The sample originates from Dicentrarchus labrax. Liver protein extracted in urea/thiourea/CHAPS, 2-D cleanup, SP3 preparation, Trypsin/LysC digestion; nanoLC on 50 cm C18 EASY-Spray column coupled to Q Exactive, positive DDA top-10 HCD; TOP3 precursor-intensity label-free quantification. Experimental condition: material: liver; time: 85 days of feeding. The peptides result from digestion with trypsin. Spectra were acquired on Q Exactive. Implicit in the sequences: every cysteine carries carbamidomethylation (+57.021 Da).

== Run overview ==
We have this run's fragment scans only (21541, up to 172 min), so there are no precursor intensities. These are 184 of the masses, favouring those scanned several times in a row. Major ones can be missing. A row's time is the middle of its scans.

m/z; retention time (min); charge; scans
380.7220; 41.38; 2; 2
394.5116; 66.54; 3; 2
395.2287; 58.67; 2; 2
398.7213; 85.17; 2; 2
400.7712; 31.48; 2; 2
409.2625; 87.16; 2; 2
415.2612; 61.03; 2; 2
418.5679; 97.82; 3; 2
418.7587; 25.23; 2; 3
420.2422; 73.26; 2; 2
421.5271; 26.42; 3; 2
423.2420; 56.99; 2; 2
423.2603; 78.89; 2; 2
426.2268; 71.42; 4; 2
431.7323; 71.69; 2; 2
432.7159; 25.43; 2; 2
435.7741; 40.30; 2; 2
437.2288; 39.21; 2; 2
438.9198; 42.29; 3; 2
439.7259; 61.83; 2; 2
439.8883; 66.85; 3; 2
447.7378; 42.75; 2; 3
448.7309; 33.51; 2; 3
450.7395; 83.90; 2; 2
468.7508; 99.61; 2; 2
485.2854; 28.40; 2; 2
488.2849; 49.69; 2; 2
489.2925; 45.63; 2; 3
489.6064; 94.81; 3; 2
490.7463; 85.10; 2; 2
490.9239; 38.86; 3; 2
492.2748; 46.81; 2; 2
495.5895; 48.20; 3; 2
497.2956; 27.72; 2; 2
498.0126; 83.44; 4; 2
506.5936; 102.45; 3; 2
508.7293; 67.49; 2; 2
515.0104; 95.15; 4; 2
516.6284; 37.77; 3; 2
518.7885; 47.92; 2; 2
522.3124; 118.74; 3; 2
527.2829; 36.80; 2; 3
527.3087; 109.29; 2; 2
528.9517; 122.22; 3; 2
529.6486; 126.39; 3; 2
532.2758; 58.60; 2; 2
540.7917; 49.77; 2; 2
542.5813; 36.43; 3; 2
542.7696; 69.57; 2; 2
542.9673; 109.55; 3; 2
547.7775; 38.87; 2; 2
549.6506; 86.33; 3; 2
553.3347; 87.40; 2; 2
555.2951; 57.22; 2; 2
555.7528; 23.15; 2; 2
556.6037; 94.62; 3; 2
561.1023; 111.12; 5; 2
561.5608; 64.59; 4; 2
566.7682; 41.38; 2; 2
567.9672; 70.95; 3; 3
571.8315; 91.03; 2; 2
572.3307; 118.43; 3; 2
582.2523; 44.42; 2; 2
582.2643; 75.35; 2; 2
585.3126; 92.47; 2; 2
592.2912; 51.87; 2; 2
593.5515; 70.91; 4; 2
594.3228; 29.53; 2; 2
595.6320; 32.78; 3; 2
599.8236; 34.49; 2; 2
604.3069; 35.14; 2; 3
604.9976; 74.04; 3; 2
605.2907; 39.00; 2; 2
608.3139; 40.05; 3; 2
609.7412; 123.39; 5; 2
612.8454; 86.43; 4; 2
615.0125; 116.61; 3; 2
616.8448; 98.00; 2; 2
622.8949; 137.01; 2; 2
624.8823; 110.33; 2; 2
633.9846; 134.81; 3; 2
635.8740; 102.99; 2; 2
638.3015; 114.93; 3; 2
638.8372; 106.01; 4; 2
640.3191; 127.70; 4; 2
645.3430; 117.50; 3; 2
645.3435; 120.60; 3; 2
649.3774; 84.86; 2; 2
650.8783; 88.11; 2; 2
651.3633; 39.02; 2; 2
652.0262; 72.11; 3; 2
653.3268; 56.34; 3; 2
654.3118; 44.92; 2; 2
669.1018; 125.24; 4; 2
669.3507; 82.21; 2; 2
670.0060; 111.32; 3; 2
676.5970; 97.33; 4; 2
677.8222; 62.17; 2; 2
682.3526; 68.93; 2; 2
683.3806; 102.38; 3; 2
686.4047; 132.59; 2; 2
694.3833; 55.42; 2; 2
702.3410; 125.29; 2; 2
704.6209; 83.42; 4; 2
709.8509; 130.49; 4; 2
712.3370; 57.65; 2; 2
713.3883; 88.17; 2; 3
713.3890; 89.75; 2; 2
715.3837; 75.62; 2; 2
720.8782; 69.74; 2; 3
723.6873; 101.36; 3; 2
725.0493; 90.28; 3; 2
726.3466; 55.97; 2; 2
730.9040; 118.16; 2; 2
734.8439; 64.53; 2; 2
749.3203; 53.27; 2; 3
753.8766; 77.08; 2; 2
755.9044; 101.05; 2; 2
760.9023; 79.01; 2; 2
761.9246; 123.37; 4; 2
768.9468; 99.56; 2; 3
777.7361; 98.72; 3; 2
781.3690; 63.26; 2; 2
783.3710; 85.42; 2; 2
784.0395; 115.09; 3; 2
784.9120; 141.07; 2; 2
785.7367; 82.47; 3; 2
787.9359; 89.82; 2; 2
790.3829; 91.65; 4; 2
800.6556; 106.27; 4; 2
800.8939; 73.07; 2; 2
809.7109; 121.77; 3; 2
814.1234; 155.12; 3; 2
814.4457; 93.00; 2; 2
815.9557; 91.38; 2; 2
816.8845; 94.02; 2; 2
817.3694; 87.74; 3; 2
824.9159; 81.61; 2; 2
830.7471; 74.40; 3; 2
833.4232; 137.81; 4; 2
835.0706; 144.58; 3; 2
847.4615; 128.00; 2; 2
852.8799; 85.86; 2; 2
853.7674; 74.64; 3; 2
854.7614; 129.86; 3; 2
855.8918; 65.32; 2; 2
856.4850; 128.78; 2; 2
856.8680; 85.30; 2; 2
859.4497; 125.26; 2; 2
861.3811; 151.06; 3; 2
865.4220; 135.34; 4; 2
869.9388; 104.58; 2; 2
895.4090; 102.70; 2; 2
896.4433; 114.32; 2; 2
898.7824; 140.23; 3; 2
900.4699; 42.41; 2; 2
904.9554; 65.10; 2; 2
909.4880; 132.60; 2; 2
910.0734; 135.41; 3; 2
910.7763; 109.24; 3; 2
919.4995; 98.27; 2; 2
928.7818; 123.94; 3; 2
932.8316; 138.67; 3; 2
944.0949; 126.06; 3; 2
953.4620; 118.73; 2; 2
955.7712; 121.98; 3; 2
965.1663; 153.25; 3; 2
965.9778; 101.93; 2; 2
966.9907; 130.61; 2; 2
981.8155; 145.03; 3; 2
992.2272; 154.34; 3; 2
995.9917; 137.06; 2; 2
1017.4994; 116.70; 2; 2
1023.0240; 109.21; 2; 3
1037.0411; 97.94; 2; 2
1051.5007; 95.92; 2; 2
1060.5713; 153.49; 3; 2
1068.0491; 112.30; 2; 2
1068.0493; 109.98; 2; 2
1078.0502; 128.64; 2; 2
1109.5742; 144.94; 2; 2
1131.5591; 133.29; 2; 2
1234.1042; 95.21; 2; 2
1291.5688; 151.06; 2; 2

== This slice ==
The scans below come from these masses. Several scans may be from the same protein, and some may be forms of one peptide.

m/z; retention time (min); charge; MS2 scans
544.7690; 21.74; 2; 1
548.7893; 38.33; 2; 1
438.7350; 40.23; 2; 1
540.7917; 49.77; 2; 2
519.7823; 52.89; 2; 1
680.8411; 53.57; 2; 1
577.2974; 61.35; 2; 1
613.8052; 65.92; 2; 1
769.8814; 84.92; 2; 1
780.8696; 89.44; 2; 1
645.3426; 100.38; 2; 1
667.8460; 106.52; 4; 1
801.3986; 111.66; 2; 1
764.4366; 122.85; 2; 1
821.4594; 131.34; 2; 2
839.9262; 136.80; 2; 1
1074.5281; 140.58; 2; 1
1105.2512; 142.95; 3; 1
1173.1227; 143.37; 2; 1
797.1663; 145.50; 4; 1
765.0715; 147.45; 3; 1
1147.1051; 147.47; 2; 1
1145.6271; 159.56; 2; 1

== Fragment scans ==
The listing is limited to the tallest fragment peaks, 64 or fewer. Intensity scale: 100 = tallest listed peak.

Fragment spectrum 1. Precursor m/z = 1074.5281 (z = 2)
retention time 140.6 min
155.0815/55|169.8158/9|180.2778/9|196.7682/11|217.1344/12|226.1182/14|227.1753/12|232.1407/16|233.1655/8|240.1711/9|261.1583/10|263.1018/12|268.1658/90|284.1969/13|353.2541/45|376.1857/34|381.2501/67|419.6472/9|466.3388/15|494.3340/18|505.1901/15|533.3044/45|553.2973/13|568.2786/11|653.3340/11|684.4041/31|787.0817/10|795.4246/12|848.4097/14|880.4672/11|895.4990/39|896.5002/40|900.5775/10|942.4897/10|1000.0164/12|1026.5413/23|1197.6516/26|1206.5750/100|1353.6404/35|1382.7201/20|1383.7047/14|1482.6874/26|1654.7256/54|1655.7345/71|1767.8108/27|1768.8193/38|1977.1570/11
Annotated peaks: 155.08: b2, 227.18: int. LL, 232.14: y2, 240.17: a3, 268.17: b3, 284.20: int. GLL, 353.25: a4, 381.25: b4, 466.34: a5, 494.33: b5, 533.30: y5, 795.42: b8, 848.41: y8, 942.49: b9, 1206.58: y11, 1353.64: y12, 1482.69: y13, 1654.73: y15, 1655.73: y15 M+1, 1767.81: y16, 1768.82: y16 M+1
Leading candidate: PGLLLGDEFPNFEADTTVGR, probability 90%
Source protein: Peroxiredoxin-6 (prdx6, A0A8P4KPD6)

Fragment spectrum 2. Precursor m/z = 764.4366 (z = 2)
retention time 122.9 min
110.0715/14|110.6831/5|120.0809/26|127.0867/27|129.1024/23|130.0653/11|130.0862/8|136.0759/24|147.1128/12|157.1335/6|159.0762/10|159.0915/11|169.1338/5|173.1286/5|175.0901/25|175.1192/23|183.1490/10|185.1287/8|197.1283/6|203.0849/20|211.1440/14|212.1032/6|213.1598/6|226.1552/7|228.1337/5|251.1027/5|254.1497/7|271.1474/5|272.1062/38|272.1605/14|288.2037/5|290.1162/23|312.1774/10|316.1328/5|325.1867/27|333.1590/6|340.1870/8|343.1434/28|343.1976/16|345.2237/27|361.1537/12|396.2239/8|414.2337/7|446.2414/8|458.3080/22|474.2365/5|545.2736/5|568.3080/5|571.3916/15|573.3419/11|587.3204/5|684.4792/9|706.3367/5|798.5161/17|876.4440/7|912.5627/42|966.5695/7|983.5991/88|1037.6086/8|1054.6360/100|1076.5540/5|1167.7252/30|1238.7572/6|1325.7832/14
Annotated peaks: 157.13: int. AL-CO, 159.08: int. SA, 175.09: a2, 175.12: y1, 185.13: int. AL, 203.08: b2, 228.13: int. NL, 254.15: int. SAL-H2O, 272.11: b3-H2O, 272.16: int. SAL, 288.20: y2, 290.12: b3, 333.16: a4, 343.14: b4-H2O, 343.20: int. SALA, 345.22: y3, 361.15: b4, 446.24: a5, 458.31: y4, 474.24: b5, 545.27: b6, 571.39: y5, 684.48: y6, 798.52: y7, 912.56: y8, 966.57: y9-NH3, 983.60: y9, 1037.61: y10-NH3, 1054.64: y10, 1167.73: y11, 1238.76: y12, 1325.78: y13
Leading candidate: AMSALAANNLLLGLR, probability 99%
Source protein: Glyoxylate reductase/hydroxypyruvate reductase (grhprb, A0A8C4IWT2)

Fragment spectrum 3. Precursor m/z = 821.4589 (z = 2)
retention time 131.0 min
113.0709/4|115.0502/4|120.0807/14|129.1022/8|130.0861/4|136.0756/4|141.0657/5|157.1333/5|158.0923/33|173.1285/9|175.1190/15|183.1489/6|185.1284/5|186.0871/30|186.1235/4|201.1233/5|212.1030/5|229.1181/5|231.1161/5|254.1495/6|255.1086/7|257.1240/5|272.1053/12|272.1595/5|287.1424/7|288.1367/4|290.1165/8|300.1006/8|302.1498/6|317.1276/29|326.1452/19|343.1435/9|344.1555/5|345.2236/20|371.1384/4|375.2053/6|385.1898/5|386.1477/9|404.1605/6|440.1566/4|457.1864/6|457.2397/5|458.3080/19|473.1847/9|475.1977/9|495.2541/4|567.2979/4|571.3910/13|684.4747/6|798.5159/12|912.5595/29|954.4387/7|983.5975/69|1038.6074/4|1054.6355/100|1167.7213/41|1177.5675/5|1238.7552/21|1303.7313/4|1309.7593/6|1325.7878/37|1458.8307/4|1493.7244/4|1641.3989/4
Compared with scan 2, this peptide measures about 114.04 Da heavier. The peaks in common include scan 2's y6, y7, y8, y9, y10, y11, y12 and y13. Shifted by that mass: that scan's b2 to 317.13 (b3 here), b3 to 404.16 (b4 here), b4 to 475.20 (b5 here).
Annotated peaks: 157.13: int. AL-CO, 158.09: a2, 175.12: y1, 185.13: int. AL, 186.09: b2, 254.15: int. SAL-H2O, 257.12: int. AAN, 272.11: int. AMS-H2O, 272.16: int. SAL, 290.12: int. AMS, 300.10: b3-NH3, 317.13: b3, 345.22: y3, 386.15: b4-H2O, 404.16: b4, 457.19: b5-H2O, 458.31: y4, 475.20: b5, 571.39: y5, 684.47: y6, 798.52: y7, 912.56: y8, 983.60: y9, 1054.64: y10, 1167.72: y11, 1238.76: y12, 1325.79: y13
Leading candidate: NAMSALAANNLLLGLR, probability 99%
Source protein: Glyoxylate reductase/hydroxypyruvate reductase (grhprb, A0A8C4IWT2)

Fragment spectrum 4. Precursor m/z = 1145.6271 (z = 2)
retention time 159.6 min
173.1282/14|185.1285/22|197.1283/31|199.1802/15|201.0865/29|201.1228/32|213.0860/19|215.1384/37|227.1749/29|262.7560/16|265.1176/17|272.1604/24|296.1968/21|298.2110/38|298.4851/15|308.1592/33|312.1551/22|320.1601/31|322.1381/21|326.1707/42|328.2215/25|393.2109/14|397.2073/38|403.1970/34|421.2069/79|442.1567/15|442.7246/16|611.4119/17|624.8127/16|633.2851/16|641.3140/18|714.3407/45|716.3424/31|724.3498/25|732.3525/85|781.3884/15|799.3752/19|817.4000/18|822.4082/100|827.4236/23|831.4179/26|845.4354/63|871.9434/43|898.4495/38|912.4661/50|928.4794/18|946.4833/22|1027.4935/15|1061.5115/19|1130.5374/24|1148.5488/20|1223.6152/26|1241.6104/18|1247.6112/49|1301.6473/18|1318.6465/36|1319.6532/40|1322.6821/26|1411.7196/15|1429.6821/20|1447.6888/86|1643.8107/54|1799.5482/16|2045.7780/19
Annotated peaks: 173.13: int. TV-CO, 185.13: int. AL, 199.18: int. LL-CO, 201.09: int. AE, 201.12: int. TV, 213.09: int. PD, 215.14: y2-H2O, 227.17: int. LL, 265.12: int. YT, 272.16: int. TVA, 298.21: int. ALL, 312.16: int. PDV, 320.16: b3, 322.14: int. GYT, 328.22: y3-H2O, 393.21: a4, 403.20: b4-H2O, 421.21: b4, 611.41: y6-H2O, 633.29: b6, 641.31: int. PDVLTD, 714.34: b7-H2O, 732.35: b7, 827.42: b8-H2O, 845.44: b8, 928.48: b9-H2O, 946.48: b9, 1061.51: b10, 1130.54: b11-H2O, 1148.55: b11, 1247.61: b12, 1318.65: b13, 1319.65: b13 M+1, 1429.68: b14-H2O, 1447.69: b14, 1643.81: b16-H2O
Leading candidate: VGYTPDVLTDSVAELTVALLLT, probability 99%
Source protein: Glyoxylate reductase/hydroxypyruvate reductase (grhprb, A0A8C4IWT2)

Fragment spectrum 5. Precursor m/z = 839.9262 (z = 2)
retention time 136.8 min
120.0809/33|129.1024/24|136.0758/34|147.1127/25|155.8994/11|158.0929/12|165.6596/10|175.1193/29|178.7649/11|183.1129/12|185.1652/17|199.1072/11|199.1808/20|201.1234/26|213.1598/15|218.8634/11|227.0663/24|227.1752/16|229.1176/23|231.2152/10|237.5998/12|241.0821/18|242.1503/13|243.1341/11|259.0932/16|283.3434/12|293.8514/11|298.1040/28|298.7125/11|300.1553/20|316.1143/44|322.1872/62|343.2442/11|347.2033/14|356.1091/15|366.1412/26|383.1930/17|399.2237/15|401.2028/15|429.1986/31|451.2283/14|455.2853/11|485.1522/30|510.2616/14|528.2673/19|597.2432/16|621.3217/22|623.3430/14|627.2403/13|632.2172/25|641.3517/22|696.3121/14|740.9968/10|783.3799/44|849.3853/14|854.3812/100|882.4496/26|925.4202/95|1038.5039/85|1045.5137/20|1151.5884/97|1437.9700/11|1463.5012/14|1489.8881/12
Annotated peaks: 120.08: imm F, 158.09: y1-NH3, 175.12: y1, 183.11: int. TV-H2O, 185.17: int. LV-CO, 199.18: int. LL-CO, 201.12: int. TV, 213.16: int. LV, 227.18: int. LL, 229.12: int. DL, 242.15: int. LAG, 298.10: b3-H2O, 300.16: int. ADL, 316.11: b3, 322.19: y2, 399.22: int. ADLV, 401.20: a4, 429.20: b4, 510.26: b5-H2O, 528.27: b5, 597.24: y4, 623.34: b6-H2O, 641.35: b6, 696.31: y5, 854.38: y7, 925.42: y8, 1038.50: y9, 1151.59: y10
Leading candidate: EADLVLLAGTVCDFR, probability 99%
Source protein: 2-hydroxyacyl-CoA lyase 2 (A0A8C4EM05)

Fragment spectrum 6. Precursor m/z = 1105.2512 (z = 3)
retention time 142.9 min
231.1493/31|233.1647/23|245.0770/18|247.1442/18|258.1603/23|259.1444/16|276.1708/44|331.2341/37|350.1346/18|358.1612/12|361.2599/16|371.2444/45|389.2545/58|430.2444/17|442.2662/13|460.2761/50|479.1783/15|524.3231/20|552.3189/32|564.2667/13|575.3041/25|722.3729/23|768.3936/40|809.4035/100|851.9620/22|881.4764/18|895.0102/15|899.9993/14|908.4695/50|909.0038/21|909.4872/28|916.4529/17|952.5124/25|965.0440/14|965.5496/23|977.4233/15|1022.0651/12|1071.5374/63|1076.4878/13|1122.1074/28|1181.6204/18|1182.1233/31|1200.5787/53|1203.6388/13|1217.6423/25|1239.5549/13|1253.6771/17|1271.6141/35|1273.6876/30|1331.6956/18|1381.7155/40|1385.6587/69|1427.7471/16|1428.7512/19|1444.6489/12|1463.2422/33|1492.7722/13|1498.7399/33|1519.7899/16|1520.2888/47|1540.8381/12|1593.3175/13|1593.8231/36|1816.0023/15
Annotated peaks: 245.08: int. DE, 258.16: b2-H2O, 259.14: b2-NH3, 276.17: b2, 331.23: y3, 350.13: int. SFD, 358.16: int. DEL, 361.26: a3, 371.24: b3-H2O, 389.25: b3, 442.27: y4-H2O, 460.28: y4, 479.18: int. SFDE, 524.32: a4, 552.32: b4, 575.30: y5, 722.37: y6, 768.39: b6, 809.40: y7, 851.96: b15²⁺, 881.48: b7, 900.00: b16-NH3²⁺, 908.47: y8, 952.51: b8, 965.04: b17²⁺, 965.55: b17²⁺ M+1, 1022.07: b18²⁺, 1071.54: y9, 1122.11: b20²⁺, 1181.62: y21²⁺, 1182.12: y21²⁺ M+1, 1200.58: y10, 1203.64: b21²⁺, 1271.61: y11, 1273.69: y23²⁺, 1381.72: y25²⁺, 1385.66: y12, 1427.75: b25²⁺, 1463.24: y26²⁺, 1498.74: y13, 1519.79: y27²⁺, 1520.29: y27²⁺ M+1, 1593.32: y28²⁺, 1593.82: y14-H2O, 1816.00: b16
Leading candidate: KFIYTDIAPRPELASIINAEYVSFDELAK, probability 99%
Source protein: Glyoxylate reductase/hydroxypyruvate reductase (grhprb, A0A8C4IWT2)

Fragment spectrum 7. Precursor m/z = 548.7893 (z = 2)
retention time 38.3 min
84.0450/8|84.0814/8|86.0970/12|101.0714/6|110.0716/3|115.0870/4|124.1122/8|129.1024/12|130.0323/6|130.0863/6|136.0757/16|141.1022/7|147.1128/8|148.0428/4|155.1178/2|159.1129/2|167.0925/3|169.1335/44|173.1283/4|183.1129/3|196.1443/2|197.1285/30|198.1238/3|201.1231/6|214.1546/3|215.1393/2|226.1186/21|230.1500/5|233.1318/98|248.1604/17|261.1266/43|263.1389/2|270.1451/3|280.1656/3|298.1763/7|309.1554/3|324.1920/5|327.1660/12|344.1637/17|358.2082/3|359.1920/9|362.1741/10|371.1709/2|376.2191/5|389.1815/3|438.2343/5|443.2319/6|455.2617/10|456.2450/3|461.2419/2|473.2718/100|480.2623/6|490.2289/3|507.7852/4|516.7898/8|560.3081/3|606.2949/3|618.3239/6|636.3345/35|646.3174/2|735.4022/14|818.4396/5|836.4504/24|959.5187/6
Annotated peaks: 84.05: imm Q-NH3, 84.08: imm K-NH3, 86.10: imm L/I, 101.07: imm Q, 129.10: y1-H2O, 130.09: y1-NH3, 136.08: imm Y, 147.11: y1, 173.13: int. TV-CO, 183.11: int. TV-H2O, 197.13: b2-CH4SO, 198.12: int. PQ-CO, 201.12: int. TV, 215.14: int. LT, 226.12: int. PQ, 230.15: y2-H2O, 233.13: a2, 248.16: y2, 261.13: b2, 263.14: int. VY, 298.18: b3-CH4SO, 309.16: int. PQT-H2O, 327.17: int. PQT, 344.16: b3-H2O, 358.21: y3-H2O, 359.19: y3-NH3, 362.17: b3, 376.22: y3, 389.18: int. YPQ, 443.23: b4-H2O, 455.26: y4-H2O, 456.25: y4-NH3, 461.24: b4, 473.27: y4, 490.23: int. YPQT, 516.79: parent-CH4SO²⁺, 560.31: b5-CH4SO, 606.29: b5-H2O, 618.32: y5-H2O, 636.33: y5, 735.40: y6, 818.44: y7-H2O, 836.45: y7
Leading candidate: M(ox)LTVYPQTK, probability 99%
Source protein: Globin domain-containing protein (LOC127357144, A0A8P4KR17)

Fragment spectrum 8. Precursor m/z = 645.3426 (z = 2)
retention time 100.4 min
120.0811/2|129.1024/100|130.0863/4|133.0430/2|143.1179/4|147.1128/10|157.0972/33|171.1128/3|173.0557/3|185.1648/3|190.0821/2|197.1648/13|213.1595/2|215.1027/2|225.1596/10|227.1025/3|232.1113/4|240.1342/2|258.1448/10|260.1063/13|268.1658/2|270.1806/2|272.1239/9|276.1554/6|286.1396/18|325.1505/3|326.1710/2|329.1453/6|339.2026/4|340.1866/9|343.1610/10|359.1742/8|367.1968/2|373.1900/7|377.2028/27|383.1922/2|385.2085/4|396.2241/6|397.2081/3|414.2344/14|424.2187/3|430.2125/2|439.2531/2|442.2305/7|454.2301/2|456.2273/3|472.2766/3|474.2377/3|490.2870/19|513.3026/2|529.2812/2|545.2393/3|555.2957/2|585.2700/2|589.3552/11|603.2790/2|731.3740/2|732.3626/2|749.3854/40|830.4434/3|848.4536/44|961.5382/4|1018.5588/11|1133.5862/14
Annotated peaks: 129.10: a2, 130.09: y1-NH3, 133.04: imm C(cam), 143.12: int. GL-CO, 147.11: y1, 157.10: b2, 171.11: int. GL, 173.06: int. DG, 185.16: int. LV-CO, 213.16: int. LV, 215.10: int. VD, 232.11: int. VC-CO, 258.14: y2-H2O, 260.11: int. VC, 270.18: int. GLV, 272.12: b3, 276.16: y2, 286.14: int. DGL, 329.15: b4, 359.17: int. VCV, 373.19: int. LVC, 377.20: y3, 385.21: int. VDGL, 414.23: a5, 424.22: b5-H2O, 430.21: int. GLVC, 442.23: b5, 472.28: y4-H2O, 474.24: int. CVLT, 490.29: y4, 589.36: y5, 731.37: y6-H2O, 732.36: y6-NH3, 749.39: y6, 830.44: y7-H2O, 848.45: y7, 961.54: y8, 1018.56: y9, 1133.59: y10
Leading candidate: GVDGLVCVLTEK, probability 99%
Source protein: Glyoxylate reductase/hydroxypyruvate reductase (grhprb, A0A8C4IWT2)

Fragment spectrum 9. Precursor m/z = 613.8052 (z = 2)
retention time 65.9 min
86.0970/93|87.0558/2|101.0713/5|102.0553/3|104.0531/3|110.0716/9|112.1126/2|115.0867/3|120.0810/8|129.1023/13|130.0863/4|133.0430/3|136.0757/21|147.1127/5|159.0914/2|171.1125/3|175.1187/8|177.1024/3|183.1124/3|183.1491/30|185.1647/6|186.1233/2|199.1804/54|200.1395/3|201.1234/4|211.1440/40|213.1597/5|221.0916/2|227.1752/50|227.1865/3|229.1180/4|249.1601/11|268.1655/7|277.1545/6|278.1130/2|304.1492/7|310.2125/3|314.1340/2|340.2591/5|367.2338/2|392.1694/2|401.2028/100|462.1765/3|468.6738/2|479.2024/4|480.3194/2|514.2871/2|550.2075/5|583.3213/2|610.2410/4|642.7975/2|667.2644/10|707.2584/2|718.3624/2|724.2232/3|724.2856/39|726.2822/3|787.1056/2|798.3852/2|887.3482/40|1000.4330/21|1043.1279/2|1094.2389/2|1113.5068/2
Annotated peaks: 86.10: imm L/I, 104.05: imm M, 133.04: imm C(cam), 136.08: imm Y, 175.12: y1, 199.18: a2, 221.09: int. YG, 227.18: b2, 249.16: int. IY-CO, 277.15: int. IY, 278.11: int. YGG, 340.26: b3, 392.17: y3, 462.18: y4-NH3, 479.20: y4, 610.24: y5, 667.26: y6, 707.26: y7-NH3, 724.29: y7, 887.35: y8, 1000.43: y9, 1113.51: y10
Leading candidate: LIIYGGMSGCR, probability 99%
Source protein: Host cell factor 1 (HCFC1A, E6ZFQ6)

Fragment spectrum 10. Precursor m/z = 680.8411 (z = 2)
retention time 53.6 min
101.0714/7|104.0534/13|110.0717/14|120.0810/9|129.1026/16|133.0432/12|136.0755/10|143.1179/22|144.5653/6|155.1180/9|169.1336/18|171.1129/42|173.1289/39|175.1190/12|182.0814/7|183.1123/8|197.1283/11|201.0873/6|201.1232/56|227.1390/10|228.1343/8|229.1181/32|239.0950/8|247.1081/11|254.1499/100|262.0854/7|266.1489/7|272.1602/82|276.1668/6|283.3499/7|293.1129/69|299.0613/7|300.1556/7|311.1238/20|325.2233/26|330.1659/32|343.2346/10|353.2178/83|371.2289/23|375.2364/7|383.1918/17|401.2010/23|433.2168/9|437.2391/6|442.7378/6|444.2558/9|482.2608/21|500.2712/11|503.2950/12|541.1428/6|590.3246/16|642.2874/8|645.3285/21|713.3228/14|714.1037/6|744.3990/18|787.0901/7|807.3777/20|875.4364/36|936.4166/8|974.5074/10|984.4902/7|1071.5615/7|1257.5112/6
Annotated peaks: 104.05: imm M, 175.12: y1, 276.17: y2, 444.26: y4, 645.33: y6, 744.40: y7, 875.44: y8, 974.51: y9, 1071.56: y10
Leading candidate: MASPVMVSNPATR, probability 90%
Source protein: Host cell factor 1 (HCFC1A, E6ZFQ6)
Likely also present: HEFEVAMTCEGCSGAVTR, charge 3, m/z 680.96; its peaks: 375.24: y3, 503.30: y5, 590.32: y6, 642.29: b5, 713.32: b6, 807.38: y8, 936.42: y9

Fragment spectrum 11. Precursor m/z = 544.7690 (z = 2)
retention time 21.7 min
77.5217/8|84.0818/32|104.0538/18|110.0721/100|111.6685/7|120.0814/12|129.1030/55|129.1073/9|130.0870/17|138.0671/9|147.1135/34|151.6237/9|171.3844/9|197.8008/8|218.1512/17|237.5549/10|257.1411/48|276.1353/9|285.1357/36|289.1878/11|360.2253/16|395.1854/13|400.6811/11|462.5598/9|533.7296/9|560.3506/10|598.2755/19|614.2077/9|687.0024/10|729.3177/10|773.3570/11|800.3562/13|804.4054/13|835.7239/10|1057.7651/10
Annotated peaks: 84.08: imm K-NH3, 104.05: imm M, 110.07: imm H, 120.08: imm F, 129.10: y1-H2O, 130.09: y1-NH3, 147.11: y1, 218.15: y2, 257.14: a2, 276.14: int. FQ, 285.14: b2, 289.19: y3, 360.23: y4, 395.19: b3-H2O, 400.68: b7²⁺, 598.28: b5, 729.32: b6, 800.36: b7, 804.41: y8
Leading candidate: HFQNAMAAAK, probability 99%
Source protein: Cystathionine gamma-lyase (cth, A0A8P4GIV2)

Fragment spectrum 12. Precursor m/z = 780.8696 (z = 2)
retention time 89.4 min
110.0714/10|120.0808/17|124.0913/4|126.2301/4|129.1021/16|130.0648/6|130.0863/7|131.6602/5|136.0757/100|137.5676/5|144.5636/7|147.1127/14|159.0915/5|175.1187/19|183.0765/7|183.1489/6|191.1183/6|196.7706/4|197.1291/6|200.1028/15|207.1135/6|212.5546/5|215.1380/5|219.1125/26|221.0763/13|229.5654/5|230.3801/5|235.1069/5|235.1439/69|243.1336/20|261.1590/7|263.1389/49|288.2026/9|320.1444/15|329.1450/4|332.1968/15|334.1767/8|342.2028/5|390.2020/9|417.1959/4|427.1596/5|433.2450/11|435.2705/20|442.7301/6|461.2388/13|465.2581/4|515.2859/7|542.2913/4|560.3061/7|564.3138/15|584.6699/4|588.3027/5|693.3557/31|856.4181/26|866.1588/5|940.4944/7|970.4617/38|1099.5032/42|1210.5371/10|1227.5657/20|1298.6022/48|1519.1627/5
Annotated peaks: 120.08: imm F, 136.08: imm Y, 175.12: y1, 200.10: int. AQ, 207.11: int. YA-CO, 235.11: int. YA, 235.14: a2, 261.16: int. FL, 263.14: b2, 288.20: y2, 329.15: int. AQE, 334.18: b3, 390.20: int. EFL, 435.27: y3, 564.31: y4, 693.36: y5, 856.42: y6, 970.46: y7, 1099.50: y8, 1210.54: y9-NH3, 1227.57: y9, 1298.60: y10
Leading candidate: VYAQENYEEFLR, probability 99%
Source protein: Cytosolic fatty-acid binding proteins domain-containing protein (A0A8C4E9B1)

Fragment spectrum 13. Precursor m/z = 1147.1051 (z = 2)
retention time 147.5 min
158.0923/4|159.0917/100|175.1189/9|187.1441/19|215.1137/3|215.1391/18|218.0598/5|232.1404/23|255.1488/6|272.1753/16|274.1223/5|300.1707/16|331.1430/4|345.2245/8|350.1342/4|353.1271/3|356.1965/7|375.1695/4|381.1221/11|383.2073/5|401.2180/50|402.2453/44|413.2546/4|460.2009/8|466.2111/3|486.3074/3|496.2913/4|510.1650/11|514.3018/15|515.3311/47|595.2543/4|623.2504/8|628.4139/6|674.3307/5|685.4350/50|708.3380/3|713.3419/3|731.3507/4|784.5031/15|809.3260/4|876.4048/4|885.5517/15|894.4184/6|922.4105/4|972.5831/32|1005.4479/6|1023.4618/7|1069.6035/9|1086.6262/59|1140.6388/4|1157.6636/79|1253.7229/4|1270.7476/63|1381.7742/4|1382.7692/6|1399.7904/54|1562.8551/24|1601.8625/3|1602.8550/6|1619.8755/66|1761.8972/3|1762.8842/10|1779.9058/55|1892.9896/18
Annotated peaks: 158.09: y1-NH3, 159.09: imm W, 175.12: y1, 187.14: a2, 215.11: y2-NH3, 215.14: b2, 218.06: int. CG, 232.14: y2, 272.18: int. LW-CO, 274.12: int. LC, 300.17: int. LW, 331.14: int. LCG, 345.22: y3, 350.13: int. GYE, 381.12: int. CGY, 383.21: b3-H2O, 401.22: b3, 402.25: y4, 413.25: int. LWL, 460.20: int. WLC, 486.31: a4, 496.29: b4-H2O, 510.17: int. CGYE, 514.30: b4, 515.33: y5, 628.41: y6, 674.33: b5, 685.44: y7, 713.34: b6-H2O, 731.35: b6, 784.50: y8, 876.40: b7-H2O, 885.55: y9, 894.42: b7, 972.58: y10, 1005.45: b8-H2O, 1023.46: b8, 1069.60: y11-NH3, 1086.63: y11, 1140.64: y12-NH3, 1157.66: y12, 1253.72: y13-NH3, 1270.75: y13, 1381.77: y14-H2O, 1382.77: y14-NH3, 1399.79: y14, 1562.86: y15, 1601.86: y16-H2O, 1602.86: y16-NH3, 1619.88: y16, 1761.90: y17-H2O, 1762.88: y17-NH3, 1779.91: y17, 1892.99: y18
Leading candidate: TLWLCGYELANSTVGILGLGR, probability 99%
Source protein: Glyoxylate reductase/hydroxypyruvate reductase (grhprb, A0A8C4IWT2)

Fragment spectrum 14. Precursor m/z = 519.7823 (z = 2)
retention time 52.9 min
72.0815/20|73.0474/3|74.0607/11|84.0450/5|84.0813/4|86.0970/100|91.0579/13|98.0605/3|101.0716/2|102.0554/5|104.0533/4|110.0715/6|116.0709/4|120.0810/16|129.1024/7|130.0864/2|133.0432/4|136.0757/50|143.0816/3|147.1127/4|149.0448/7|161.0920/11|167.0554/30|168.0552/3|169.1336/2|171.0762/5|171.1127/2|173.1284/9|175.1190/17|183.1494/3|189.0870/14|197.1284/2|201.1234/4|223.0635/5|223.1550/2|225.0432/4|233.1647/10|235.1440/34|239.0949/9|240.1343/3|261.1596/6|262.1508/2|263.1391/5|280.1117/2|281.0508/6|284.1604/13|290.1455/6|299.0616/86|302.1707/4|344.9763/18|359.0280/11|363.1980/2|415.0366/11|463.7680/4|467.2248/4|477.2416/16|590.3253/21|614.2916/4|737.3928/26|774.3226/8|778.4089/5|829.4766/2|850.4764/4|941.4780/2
Annotated peaks: 74.06: a1, 86.10: imm L/I, 120.08: imm F, 161.09: a2, 171.08: b2-H2O, 175.12: y1, 189.09: b2, 262.15: y2, 284.16: b3-H2O, 302.17: b3, 363.20: y3, 477.24: y4, 590.33: y5, 737.39: y6, 850.48: y7
Leading candidate: TSIFINTSR, probability 99%
Source protein: Glyoxylate reductase/hydroxypyruvate reductase (grhprb, A0A8C4IWT2)

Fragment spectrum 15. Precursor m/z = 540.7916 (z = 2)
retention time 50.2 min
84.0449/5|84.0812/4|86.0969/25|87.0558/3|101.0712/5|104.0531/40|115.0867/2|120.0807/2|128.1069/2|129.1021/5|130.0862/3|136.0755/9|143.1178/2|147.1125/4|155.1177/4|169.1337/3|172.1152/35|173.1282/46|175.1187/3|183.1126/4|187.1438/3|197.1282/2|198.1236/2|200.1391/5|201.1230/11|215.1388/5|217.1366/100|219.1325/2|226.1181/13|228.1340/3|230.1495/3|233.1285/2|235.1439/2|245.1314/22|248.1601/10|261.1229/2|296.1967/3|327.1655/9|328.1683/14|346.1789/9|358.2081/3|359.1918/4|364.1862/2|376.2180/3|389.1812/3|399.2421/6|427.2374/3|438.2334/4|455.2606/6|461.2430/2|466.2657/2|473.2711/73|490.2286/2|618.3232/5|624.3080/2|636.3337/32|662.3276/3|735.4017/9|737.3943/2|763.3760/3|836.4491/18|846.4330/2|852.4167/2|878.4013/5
Relative to scan 7, this peptide measures about 16.00 Da lighter. The peaks in common include that scan's y1, y2, y3, y4, y5, y6 and y7. Moved by the same mass: that scan's b2 to 245.13, b3 to 346.18.
Annotated peaks: 84.04: imm Q-NH3, 84.08: imm K-NH3, 86.10: imm L/I, 101.07: imm Q, 104.05: imm M, 129.10: y1-H2O, 130.09: y1-NH3, 136.08: imm Y, 147.11: y1, 173.13: int. TV-CO, 183.11: int. TV-H2O, 187.14: int. LT-CO, 197.13: int. LT-H2O, 198.12: int. PQ-CO, 201.12: int. TV, 215.14: int. LT, 217.14: a2, 226.12: int. PQ, 228.13: y4-H2O²⁺, 230.15: y2-H2O, 233.13: int. YP-CO, 245.13: b2, 248.16: y2, 261.12: int. YP, 327.17: int. PQT, 328.17: b3-H2O, 346.18: b3, 358.21: y3-H2O, 359.19: y3-NH3, 364.19: int. TVY, 376.22: y3, 389.18: int. YPQ, 427.24: b4-H2O, 455.26: y4-H2O, 466.27: y8-H2O²⁺, 473.27: y4, 490.23: int. YPQT, 618.32: y5-H2O, 636.33: y5, 735.40: y6, 836.45: y7
Leading candidate: MLTVYPQTK, probability 99%
Source protein: Globin domain-containing protein (LOC127357144, A0A8P4KR17)

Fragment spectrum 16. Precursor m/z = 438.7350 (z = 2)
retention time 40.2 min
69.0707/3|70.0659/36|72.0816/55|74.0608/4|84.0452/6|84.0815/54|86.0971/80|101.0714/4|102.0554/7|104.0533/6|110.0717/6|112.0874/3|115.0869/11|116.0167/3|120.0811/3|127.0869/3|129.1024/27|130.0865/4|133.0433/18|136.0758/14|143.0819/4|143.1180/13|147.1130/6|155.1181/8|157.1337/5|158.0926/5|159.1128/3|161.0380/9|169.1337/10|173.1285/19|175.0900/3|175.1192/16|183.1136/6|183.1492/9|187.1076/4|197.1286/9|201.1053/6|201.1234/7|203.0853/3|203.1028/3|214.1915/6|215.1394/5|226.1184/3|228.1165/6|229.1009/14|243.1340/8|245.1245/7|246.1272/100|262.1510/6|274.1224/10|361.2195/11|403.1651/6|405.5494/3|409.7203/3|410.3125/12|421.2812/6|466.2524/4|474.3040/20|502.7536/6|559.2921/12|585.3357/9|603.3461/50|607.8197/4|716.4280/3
Annotated peaks: 72.08: imm V, 84.05: imm E-H2O, 86.10: imm L/I, 102.06: imm E, 112.09: imm R-NH3, 133.04: a1, 158.09: y1-NH3, 159.11: int. VS-CO, 175.12: y1, 187.11: int. VS, 215.14: int. IE-CO, 243.13: int. IE, 245.12: y2-NH3, 246.13: a2, 262.15: y2, 274.12: b2, 361.22: y3, 403.17: b3, 474.30: y4, 585.34: y5-H2O, 603.35: y5, 716.43: y6
Leading candidate: CIELVSR, probability 99%
Source protein: 2-hydroxyacyl-CoA lyase 2 (A0A8C4EM05)

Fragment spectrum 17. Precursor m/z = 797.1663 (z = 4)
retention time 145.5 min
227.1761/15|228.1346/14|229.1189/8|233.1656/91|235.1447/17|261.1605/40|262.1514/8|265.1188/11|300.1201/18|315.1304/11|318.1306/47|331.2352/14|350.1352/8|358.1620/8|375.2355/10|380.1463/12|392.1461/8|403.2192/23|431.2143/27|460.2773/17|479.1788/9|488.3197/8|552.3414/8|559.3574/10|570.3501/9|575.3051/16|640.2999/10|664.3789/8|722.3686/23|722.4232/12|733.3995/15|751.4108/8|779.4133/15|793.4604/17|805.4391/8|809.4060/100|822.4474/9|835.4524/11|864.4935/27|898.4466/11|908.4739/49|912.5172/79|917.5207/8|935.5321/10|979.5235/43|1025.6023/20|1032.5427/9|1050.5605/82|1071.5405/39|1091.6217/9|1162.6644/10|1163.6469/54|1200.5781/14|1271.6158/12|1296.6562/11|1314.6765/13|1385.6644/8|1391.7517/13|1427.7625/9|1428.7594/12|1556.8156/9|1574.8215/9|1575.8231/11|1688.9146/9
Against scan 6, the neutral mass is about 128.10 Da lighter. Shared peaks include that scan's y5, y6, y7, y8, y9, y10, y11 and y12. Shifted by that mass: scan 6's b3 to 261.16 (b2 here), b6 to 640.30 (b5 here).
Annotated peaks: 233.17: a2, 261.16: b2, 315.13: int. NAE, 331.24: y3, 350.14: int. SFD, 358.16: int. DEL, 380.15: int. YTD, 392.15: int. FDE, 460.28: y4, 479.18: int. SFDE, 575.31: y5, 640.30: b5, 664.38: int. PRPELA, 722.37: y6, 809.41: y7, 835.45: b15-H2O²⁺, 908.47: y8, 1071.54: y9, 1200.58: y10, 1271.62: y11, 1385.66: y12, 1556.82: b14-H2O, 1574.82: b14, 1575.82: b14 M+1
Leading candidate: FIYTDIAPRPELASIINAEYVSFDELAK, probability 90%
Source protein: Glyoxylate reductase/hydroxypyruvate reductase (grhprb, A0A8C4IWT2)

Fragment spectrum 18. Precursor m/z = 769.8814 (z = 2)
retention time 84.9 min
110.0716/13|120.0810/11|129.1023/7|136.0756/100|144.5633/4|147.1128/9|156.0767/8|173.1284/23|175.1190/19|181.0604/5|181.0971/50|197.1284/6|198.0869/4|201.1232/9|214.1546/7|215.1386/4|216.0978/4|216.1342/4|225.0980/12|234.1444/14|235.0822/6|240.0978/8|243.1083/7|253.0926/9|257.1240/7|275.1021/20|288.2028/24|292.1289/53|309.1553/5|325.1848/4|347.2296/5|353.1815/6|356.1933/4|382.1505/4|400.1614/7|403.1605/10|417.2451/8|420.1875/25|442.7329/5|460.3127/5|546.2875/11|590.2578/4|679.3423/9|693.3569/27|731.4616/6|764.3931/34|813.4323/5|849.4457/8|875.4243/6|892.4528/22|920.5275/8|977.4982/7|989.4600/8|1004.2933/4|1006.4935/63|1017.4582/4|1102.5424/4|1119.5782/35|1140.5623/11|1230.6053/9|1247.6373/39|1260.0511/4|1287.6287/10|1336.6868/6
Annotated peaks: 120.08: imm F, 136.08: imm Y, 175.12: y1, 243.11: int. NQ, 257.12: int. QQ, 275.10: b2-NH3, 288.20: y2, 292.13: b2, 356.19: int. QIN, 403.16: b3-NH3, 417.25: y3, 420.19: b3, 546.29: y4, 679.34: y11-H2O²⁺, 693.36: y5, 764.39: y6, 875.42: y7-NH3, 892.45: y7, 989.46: y8-NH3, 1006.49: y8, 1102.54: y9-NH3, 1119.58: y9, 1230.61: y10-NH3, 1247.64: y10
Leading candidate: YQQINQAFEELR, probability 99%
Source protein: Signal transducer and activator of transcription (A0A8P4G957)

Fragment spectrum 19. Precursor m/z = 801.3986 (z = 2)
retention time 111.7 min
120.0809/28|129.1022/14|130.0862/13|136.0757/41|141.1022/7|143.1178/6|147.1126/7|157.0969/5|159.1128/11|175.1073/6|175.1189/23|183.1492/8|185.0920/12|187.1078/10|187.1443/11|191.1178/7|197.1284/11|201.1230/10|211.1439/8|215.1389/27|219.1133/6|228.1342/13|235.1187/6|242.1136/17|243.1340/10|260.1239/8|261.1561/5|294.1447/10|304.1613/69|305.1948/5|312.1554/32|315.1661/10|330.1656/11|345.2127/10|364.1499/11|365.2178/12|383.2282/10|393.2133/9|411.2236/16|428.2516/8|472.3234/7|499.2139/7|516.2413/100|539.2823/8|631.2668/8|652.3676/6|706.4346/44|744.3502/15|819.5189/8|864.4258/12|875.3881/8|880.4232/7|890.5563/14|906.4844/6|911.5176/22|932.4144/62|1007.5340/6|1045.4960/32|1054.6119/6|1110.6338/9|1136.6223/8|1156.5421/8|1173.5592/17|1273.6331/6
Annotated peaks: 159.11: int. SV-CO, 175.12: y1, 187.11: int. SV, 201.12: int. LS, 215.14: a2, 228.13: int. VQ, 243.13: b2, 304.16: y2, 312.16: b3-H2O, 315.17: int. SVQ, 330.17: b3, 411.22: b4-H2O, 428.25: int. LSVQ, 499.21: y4-NH3, 516.24: y4, 539.28: b5-H2O, 631.27: y5, 652.37: b6-H2O, 744.35: y6, 875.39: y7, 932.41: y8, 1045.50: y9, 1173.56: y10
Leading candidate: ELSVQLGMLDPDER, probability 99%
Source protein: Peroxiredoxin-6 (prdx6, A0A8P4KPD6)

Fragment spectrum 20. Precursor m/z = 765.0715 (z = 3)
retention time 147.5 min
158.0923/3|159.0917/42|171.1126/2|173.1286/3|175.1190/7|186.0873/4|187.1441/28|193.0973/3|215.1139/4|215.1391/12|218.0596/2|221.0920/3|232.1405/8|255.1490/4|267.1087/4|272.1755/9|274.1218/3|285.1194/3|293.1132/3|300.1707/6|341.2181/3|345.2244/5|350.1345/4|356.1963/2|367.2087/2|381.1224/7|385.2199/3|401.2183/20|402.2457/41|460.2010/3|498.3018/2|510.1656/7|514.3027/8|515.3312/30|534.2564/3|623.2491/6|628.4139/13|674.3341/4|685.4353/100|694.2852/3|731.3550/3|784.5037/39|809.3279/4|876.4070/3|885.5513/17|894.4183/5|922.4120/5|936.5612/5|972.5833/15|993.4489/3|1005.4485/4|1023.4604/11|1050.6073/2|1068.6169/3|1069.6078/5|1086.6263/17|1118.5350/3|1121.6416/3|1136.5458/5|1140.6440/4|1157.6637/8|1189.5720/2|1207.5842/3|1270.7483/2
The same neutral mass as scan 13, at another charge and at about the same time. Recurring here: scan 13's y6, y7, y8, y9, y10, y11, y12 and y13.
Annotated peaks: 158.09: y1-NH3, 159.09: imm W, 171.11: int. GI, 175.12: y1, 186.09: int. AN, 187.14: a2, 193.10: int. GY-CO, 215.11: y2-NH3, 215.14: b2, 218.06: int. CG, 221.09: int. GY, 232.14: y2, 272.18: int. LW-CO, 274.12: int. LC, 293.11: int. YE, 300.17: int. LW, 341.22: int. GILG, 345.22: y3, 350.13: int. GYE, 381.12: int. CGY, 385.22: y4-NH3, 401.22: b3, 402.25: y4, 460.20: int. WLC, 498.30: y5-NH3, 510.17: int. CGYE, 514.30: b4, 515.33: y5, 628.41: y6, 674.33: b5, 685.44: y7, 731.36: b6, 784.50: y8, 876.41: b7-H2O, 885.55: y9, 894.42: b7, 972.58: y10, 1005.45: b8-H2O, 1023.46: b8, 1068.62: y11-H2O, 1069.61: y11-NH3, 1086.63: y11, 1118.54: b9-H2O, 1136.55: b9, 1140.64: y12-NH3, 1157.66: y12, 1189.57: b10-H2O, 1207.58: b10, 1270.75: y13
Leading candidate: TLWLCGYELANSTVGILGLGR, probability 99%
Source protein: Glyoxylate reductase/hydroxypyruvate reductase (grhprb, A0A8C4IWT2)

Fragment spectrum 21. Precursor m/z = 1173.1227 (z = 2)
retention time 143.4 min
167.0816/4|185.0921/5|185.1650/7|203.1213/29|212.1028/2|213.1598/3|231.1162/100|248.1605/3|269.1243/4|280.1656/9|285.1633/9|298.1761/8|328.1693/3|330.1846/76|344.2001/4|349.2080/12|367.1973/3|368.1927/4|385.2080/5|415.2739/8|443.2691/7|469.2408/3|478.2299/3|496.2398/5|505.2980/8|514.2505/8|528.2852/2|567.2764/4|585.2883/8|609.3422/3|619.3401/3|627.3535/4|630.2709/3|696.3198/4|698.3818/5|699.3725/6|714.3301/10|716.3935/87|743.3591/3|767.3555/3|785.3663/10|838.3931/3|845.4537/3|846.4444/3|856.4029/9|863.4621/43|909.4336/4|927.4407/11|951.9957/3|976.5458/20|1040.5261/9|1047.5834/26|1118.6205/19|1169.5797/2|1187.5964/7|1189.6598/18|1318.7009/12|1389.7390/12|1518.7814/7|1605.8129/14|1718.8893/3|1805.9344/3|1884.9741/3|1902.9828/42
Annotated peaks: 167.08: int. PS-H2O, 185.09: int. PS, 185.17: int. VI-CO, 203.12: a2, 212.10: int. PN, 213.16: int. VI, 231.12: b2, 248.16: y2, 269.12: int. PNG, 280.17: int. IPS-H2O, 298.18: int. IPS, 330.18: b3, 344.20: int. MVI, 349.21: y3, 368.19: int. PNGV, 385.21: int. PSLS, 415.27: a4, 443.27: b4, 469.24: int. PNGVT, 505.30: y5, 514.25: int. PSLSE, 585.29: int. PSLSEA, 609.34: b6-H2O, 619.34: y6, 627.35: b6, 698.38: y7-H2O, 699.37: y7-NH3, 716.39: y7, 845.45: y8-H2O, 863.46: y8, 952.00: y19²⁺, 976.55: y9, 1047.58: y10, 1118.62: y11, 1189.66: y12, 1318.70: y13, 1389.74: y14, 1518.78: y15, 1605.81: y16, 1718.89: y17, 1805.93: y18, 1884.97: y19-H2O, 1902.98: y19
Leading candidate: VMVIPSLSEAEAAALFPNGVTTK, probability 99%
Source protein: Peroxiredoxin-6 (prdx6, A0A8P4KPD6)

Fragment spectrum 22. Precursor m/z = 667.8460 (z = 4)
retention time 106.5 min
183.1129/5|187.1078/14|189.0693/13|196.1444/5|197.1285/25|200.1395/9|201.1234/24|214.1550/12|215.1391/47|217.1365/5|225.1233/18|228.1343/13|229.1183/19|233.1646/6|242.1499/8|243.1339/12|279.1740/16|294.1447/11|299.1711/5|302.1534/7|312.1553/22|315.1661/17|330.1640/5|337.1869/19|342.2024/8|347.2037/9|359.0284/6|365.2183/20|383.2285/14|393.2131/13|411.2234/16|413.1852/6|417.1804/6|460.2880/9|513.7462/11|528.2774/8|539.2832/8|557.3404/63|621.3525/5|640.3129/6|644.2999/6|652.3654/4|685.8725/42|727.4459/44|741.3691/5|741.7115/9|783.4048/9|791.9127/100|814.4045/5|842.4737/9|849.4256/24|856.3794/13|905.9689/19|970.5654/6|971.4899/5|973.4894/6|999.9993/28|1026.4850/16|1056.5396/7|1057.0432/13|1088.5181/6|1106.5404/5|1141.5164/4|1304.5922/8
Annotated peaks: 183.11: int. LS-H2O, 187.11: int. SV, 189.07: int. GM, 200.14: int. VQ-CO, 201.12: int. LS, 214.16: int. QL-CO, 215.14: a2, 225.12: b2-H2O, 228.13: int. VQ, 229.12: int. LD, 242.15: int. QL, 243.13: b2, 279.17: y5²⁺, 299.17: int. QLG, 302.15: int. LGM, 312.16: b3-H2O, 315.17: int. SVQ, 330.16: b3, 347.20: y3, 383.23: int. PLTA, 411.22: b4-H2O, 417.18: int. GMLD, 460.29: y4, 528.28: y14³⁺, 539.28: b5-H2O, 557.34: y5, 621.35: y11²⁺, 652.37: b6-H2O, 685.87: y12²⁺, 727.45: y7, 783.40: y14-NH3²⁺, 791.91: y14²⁺, 842.47: y8, 849.43: y15²⁺, 905.97: y16²⁺, 970.57: y9, 971.49: y17²⁺, 1000.00: y18²⁺, 1056.54: y19²⁺, 1057.04: y19²⁺ M+1
Leading candidate: ELSVQLGMLDPDERDKDGLPLTAR, probability 99%
Source protein: Peroxiredoxin-6 (prdx6, A0A8P4KPD6)

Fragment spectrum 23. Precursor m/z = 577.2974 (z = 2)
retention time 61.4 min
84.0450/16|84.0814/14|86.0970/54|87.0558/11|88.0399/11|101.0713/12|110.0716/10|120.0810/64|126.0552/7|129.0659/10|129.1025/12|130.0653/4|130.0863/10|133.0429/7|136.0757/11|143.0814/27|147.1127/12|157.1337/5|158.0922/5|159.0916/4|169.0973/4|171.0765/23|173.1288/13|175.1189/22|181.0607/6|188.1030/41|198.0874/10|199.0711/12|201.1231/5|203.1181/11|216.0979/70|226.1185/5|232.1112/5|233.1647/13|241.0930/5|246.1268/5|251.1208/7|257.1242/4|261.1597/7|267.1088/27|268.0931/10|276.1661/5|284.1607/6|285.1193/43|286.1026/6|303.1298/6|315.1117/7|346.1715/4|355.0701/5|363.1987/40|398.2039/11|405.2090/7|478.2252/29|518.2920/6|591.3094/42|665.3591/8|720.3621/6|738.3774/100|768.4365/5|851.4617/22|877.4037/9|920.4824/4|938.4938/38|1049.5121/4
Annotated peaks: 86.10: imm L/I, 87.06: a1, 120.08: imm F, 158.09: y1-NH3, 173.13: int. SI-CO, 175.12: y1, 188.10: a2, 198.09: b2-H2O, 199.07: b2-NH3, 201.12: int. SI, 216.10: b2, 233.16: int. IF-CO, 261.16: int. IF, 285.12: b3-H2O, 286.10: b3-NH3, 303.13: b3, 346.17: y3-NH3, 363.20: y3, 398.20: b4-H2O, 478.23: y4, 591.31: y5, 720.36: y6-H2O, 738.38: y6, 851.46: y7, 920.48: y8-H2O, 938.49: y8
Leading candidate: NTSIFIN(deam)TSR, probability 99%
Source protein: Glyoxylate reductase/hydroxypyruvate reductase (grhprb, A0A8C4IWT2)

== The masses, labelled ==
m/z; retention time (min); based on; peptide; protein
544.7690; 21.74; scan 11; HFQNAMAAAK; cth
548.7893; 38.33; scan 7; M(ox)LTVYPQTK; Globin domain-containing protein (A0A8P4KR17)
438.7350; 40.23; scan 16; CIELVSR; 2-hydroxyacyl-CoA lyase 2 (A0A8C4EM05)
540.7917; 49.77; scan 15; MLTVYPQTK; Globin domain-containing protein (A0A8P4KR17)
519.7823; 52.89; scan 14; TSIFINTSR; grhprb
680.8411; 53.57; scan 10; MASPVMVSNPATR; HCFC1A
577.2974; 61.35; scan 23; NTSIFIN(deam)TSR; grhprb
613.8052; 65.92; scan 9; LIIYGGMSGCR; HCFC1A
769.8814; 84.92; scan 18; YQQINQAFEELR; Signal transducer and activator of transcription (A0A8P4G957)
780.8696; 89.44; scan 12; VYAQENYEEFLR; Cytosolic fatty-acid binding proteins domain-containing protein (A0A8C4E9B1)
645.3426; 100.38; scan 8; GVDGLVCVLTEK; grhprb
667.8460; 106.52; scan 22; ELSVQLGMLDPDERDKDGLPLTAR; prdx6
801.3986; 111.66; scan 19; ELSVQLGMLDPDER; prdx6
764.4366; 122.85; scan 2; AMSALAANNLLLGLR; grhprb
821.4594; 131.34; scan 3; NAMSALAANNLLLGLR; grhprb
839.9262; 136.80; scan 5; EADLVLLAGTVCDFR; 2-hydroxyacyl-CoA lyase 2 (A0A8C4EM05)
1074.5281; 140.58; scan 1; PGLLLGDEFPNFEADTTVGR; prdx6
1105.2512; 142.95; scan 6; KFIYTDIAPRPELASIINAEYVSFDELAK; grhprb
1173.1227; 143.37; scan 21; VMVIPSLSEAEAAALFPNGVTTK; prdx6
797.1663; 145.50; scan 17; FIYTDIAPRPELASIINAEYVSFDELAK; grhprb
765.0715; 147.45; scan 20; TLWLCGYELANSTVGILGLGR; grhprb
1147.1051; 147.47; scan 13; TLWLCGYELANSTVGILGLGR; grhprb
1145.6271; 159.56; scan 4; VGYTPDVLTDSVAELTVALLLT; grhprb

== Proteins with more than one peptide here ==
- Scans 1, 19, 21 and 22: 4 peptides of Peroxiredoxin-6 (prdx6, A0A8P4KPD6). These scans cover residues 2-21, 107-130 and 185-207 of its 221 residues.
- Scans 2, 3, 4, 6, 8, 13, 14, 17, 20 and 23: 9 peptides of Glyoxylate reductase/hydroxypyruvate reductase (grhprb, A0A8C4IWT2). These scans cover residues 82-93, 131-152, 174-194, 210-238, 267-276 and 334-349 of its 359 residues.
- Scans 5 and 16: 2 peptides of 2-hydroxyacyl-CoA lyase 2 (A0A8C4EM05). These scans cover residues 276-282 and 343-357 of its 632 residues.
- Scans 9 and 10: 2 peptides of Host cell factor 1 (HCFC1A, E6ZFQ6). These scans cover residues 219-229 and 562-574 of its 1724 residues.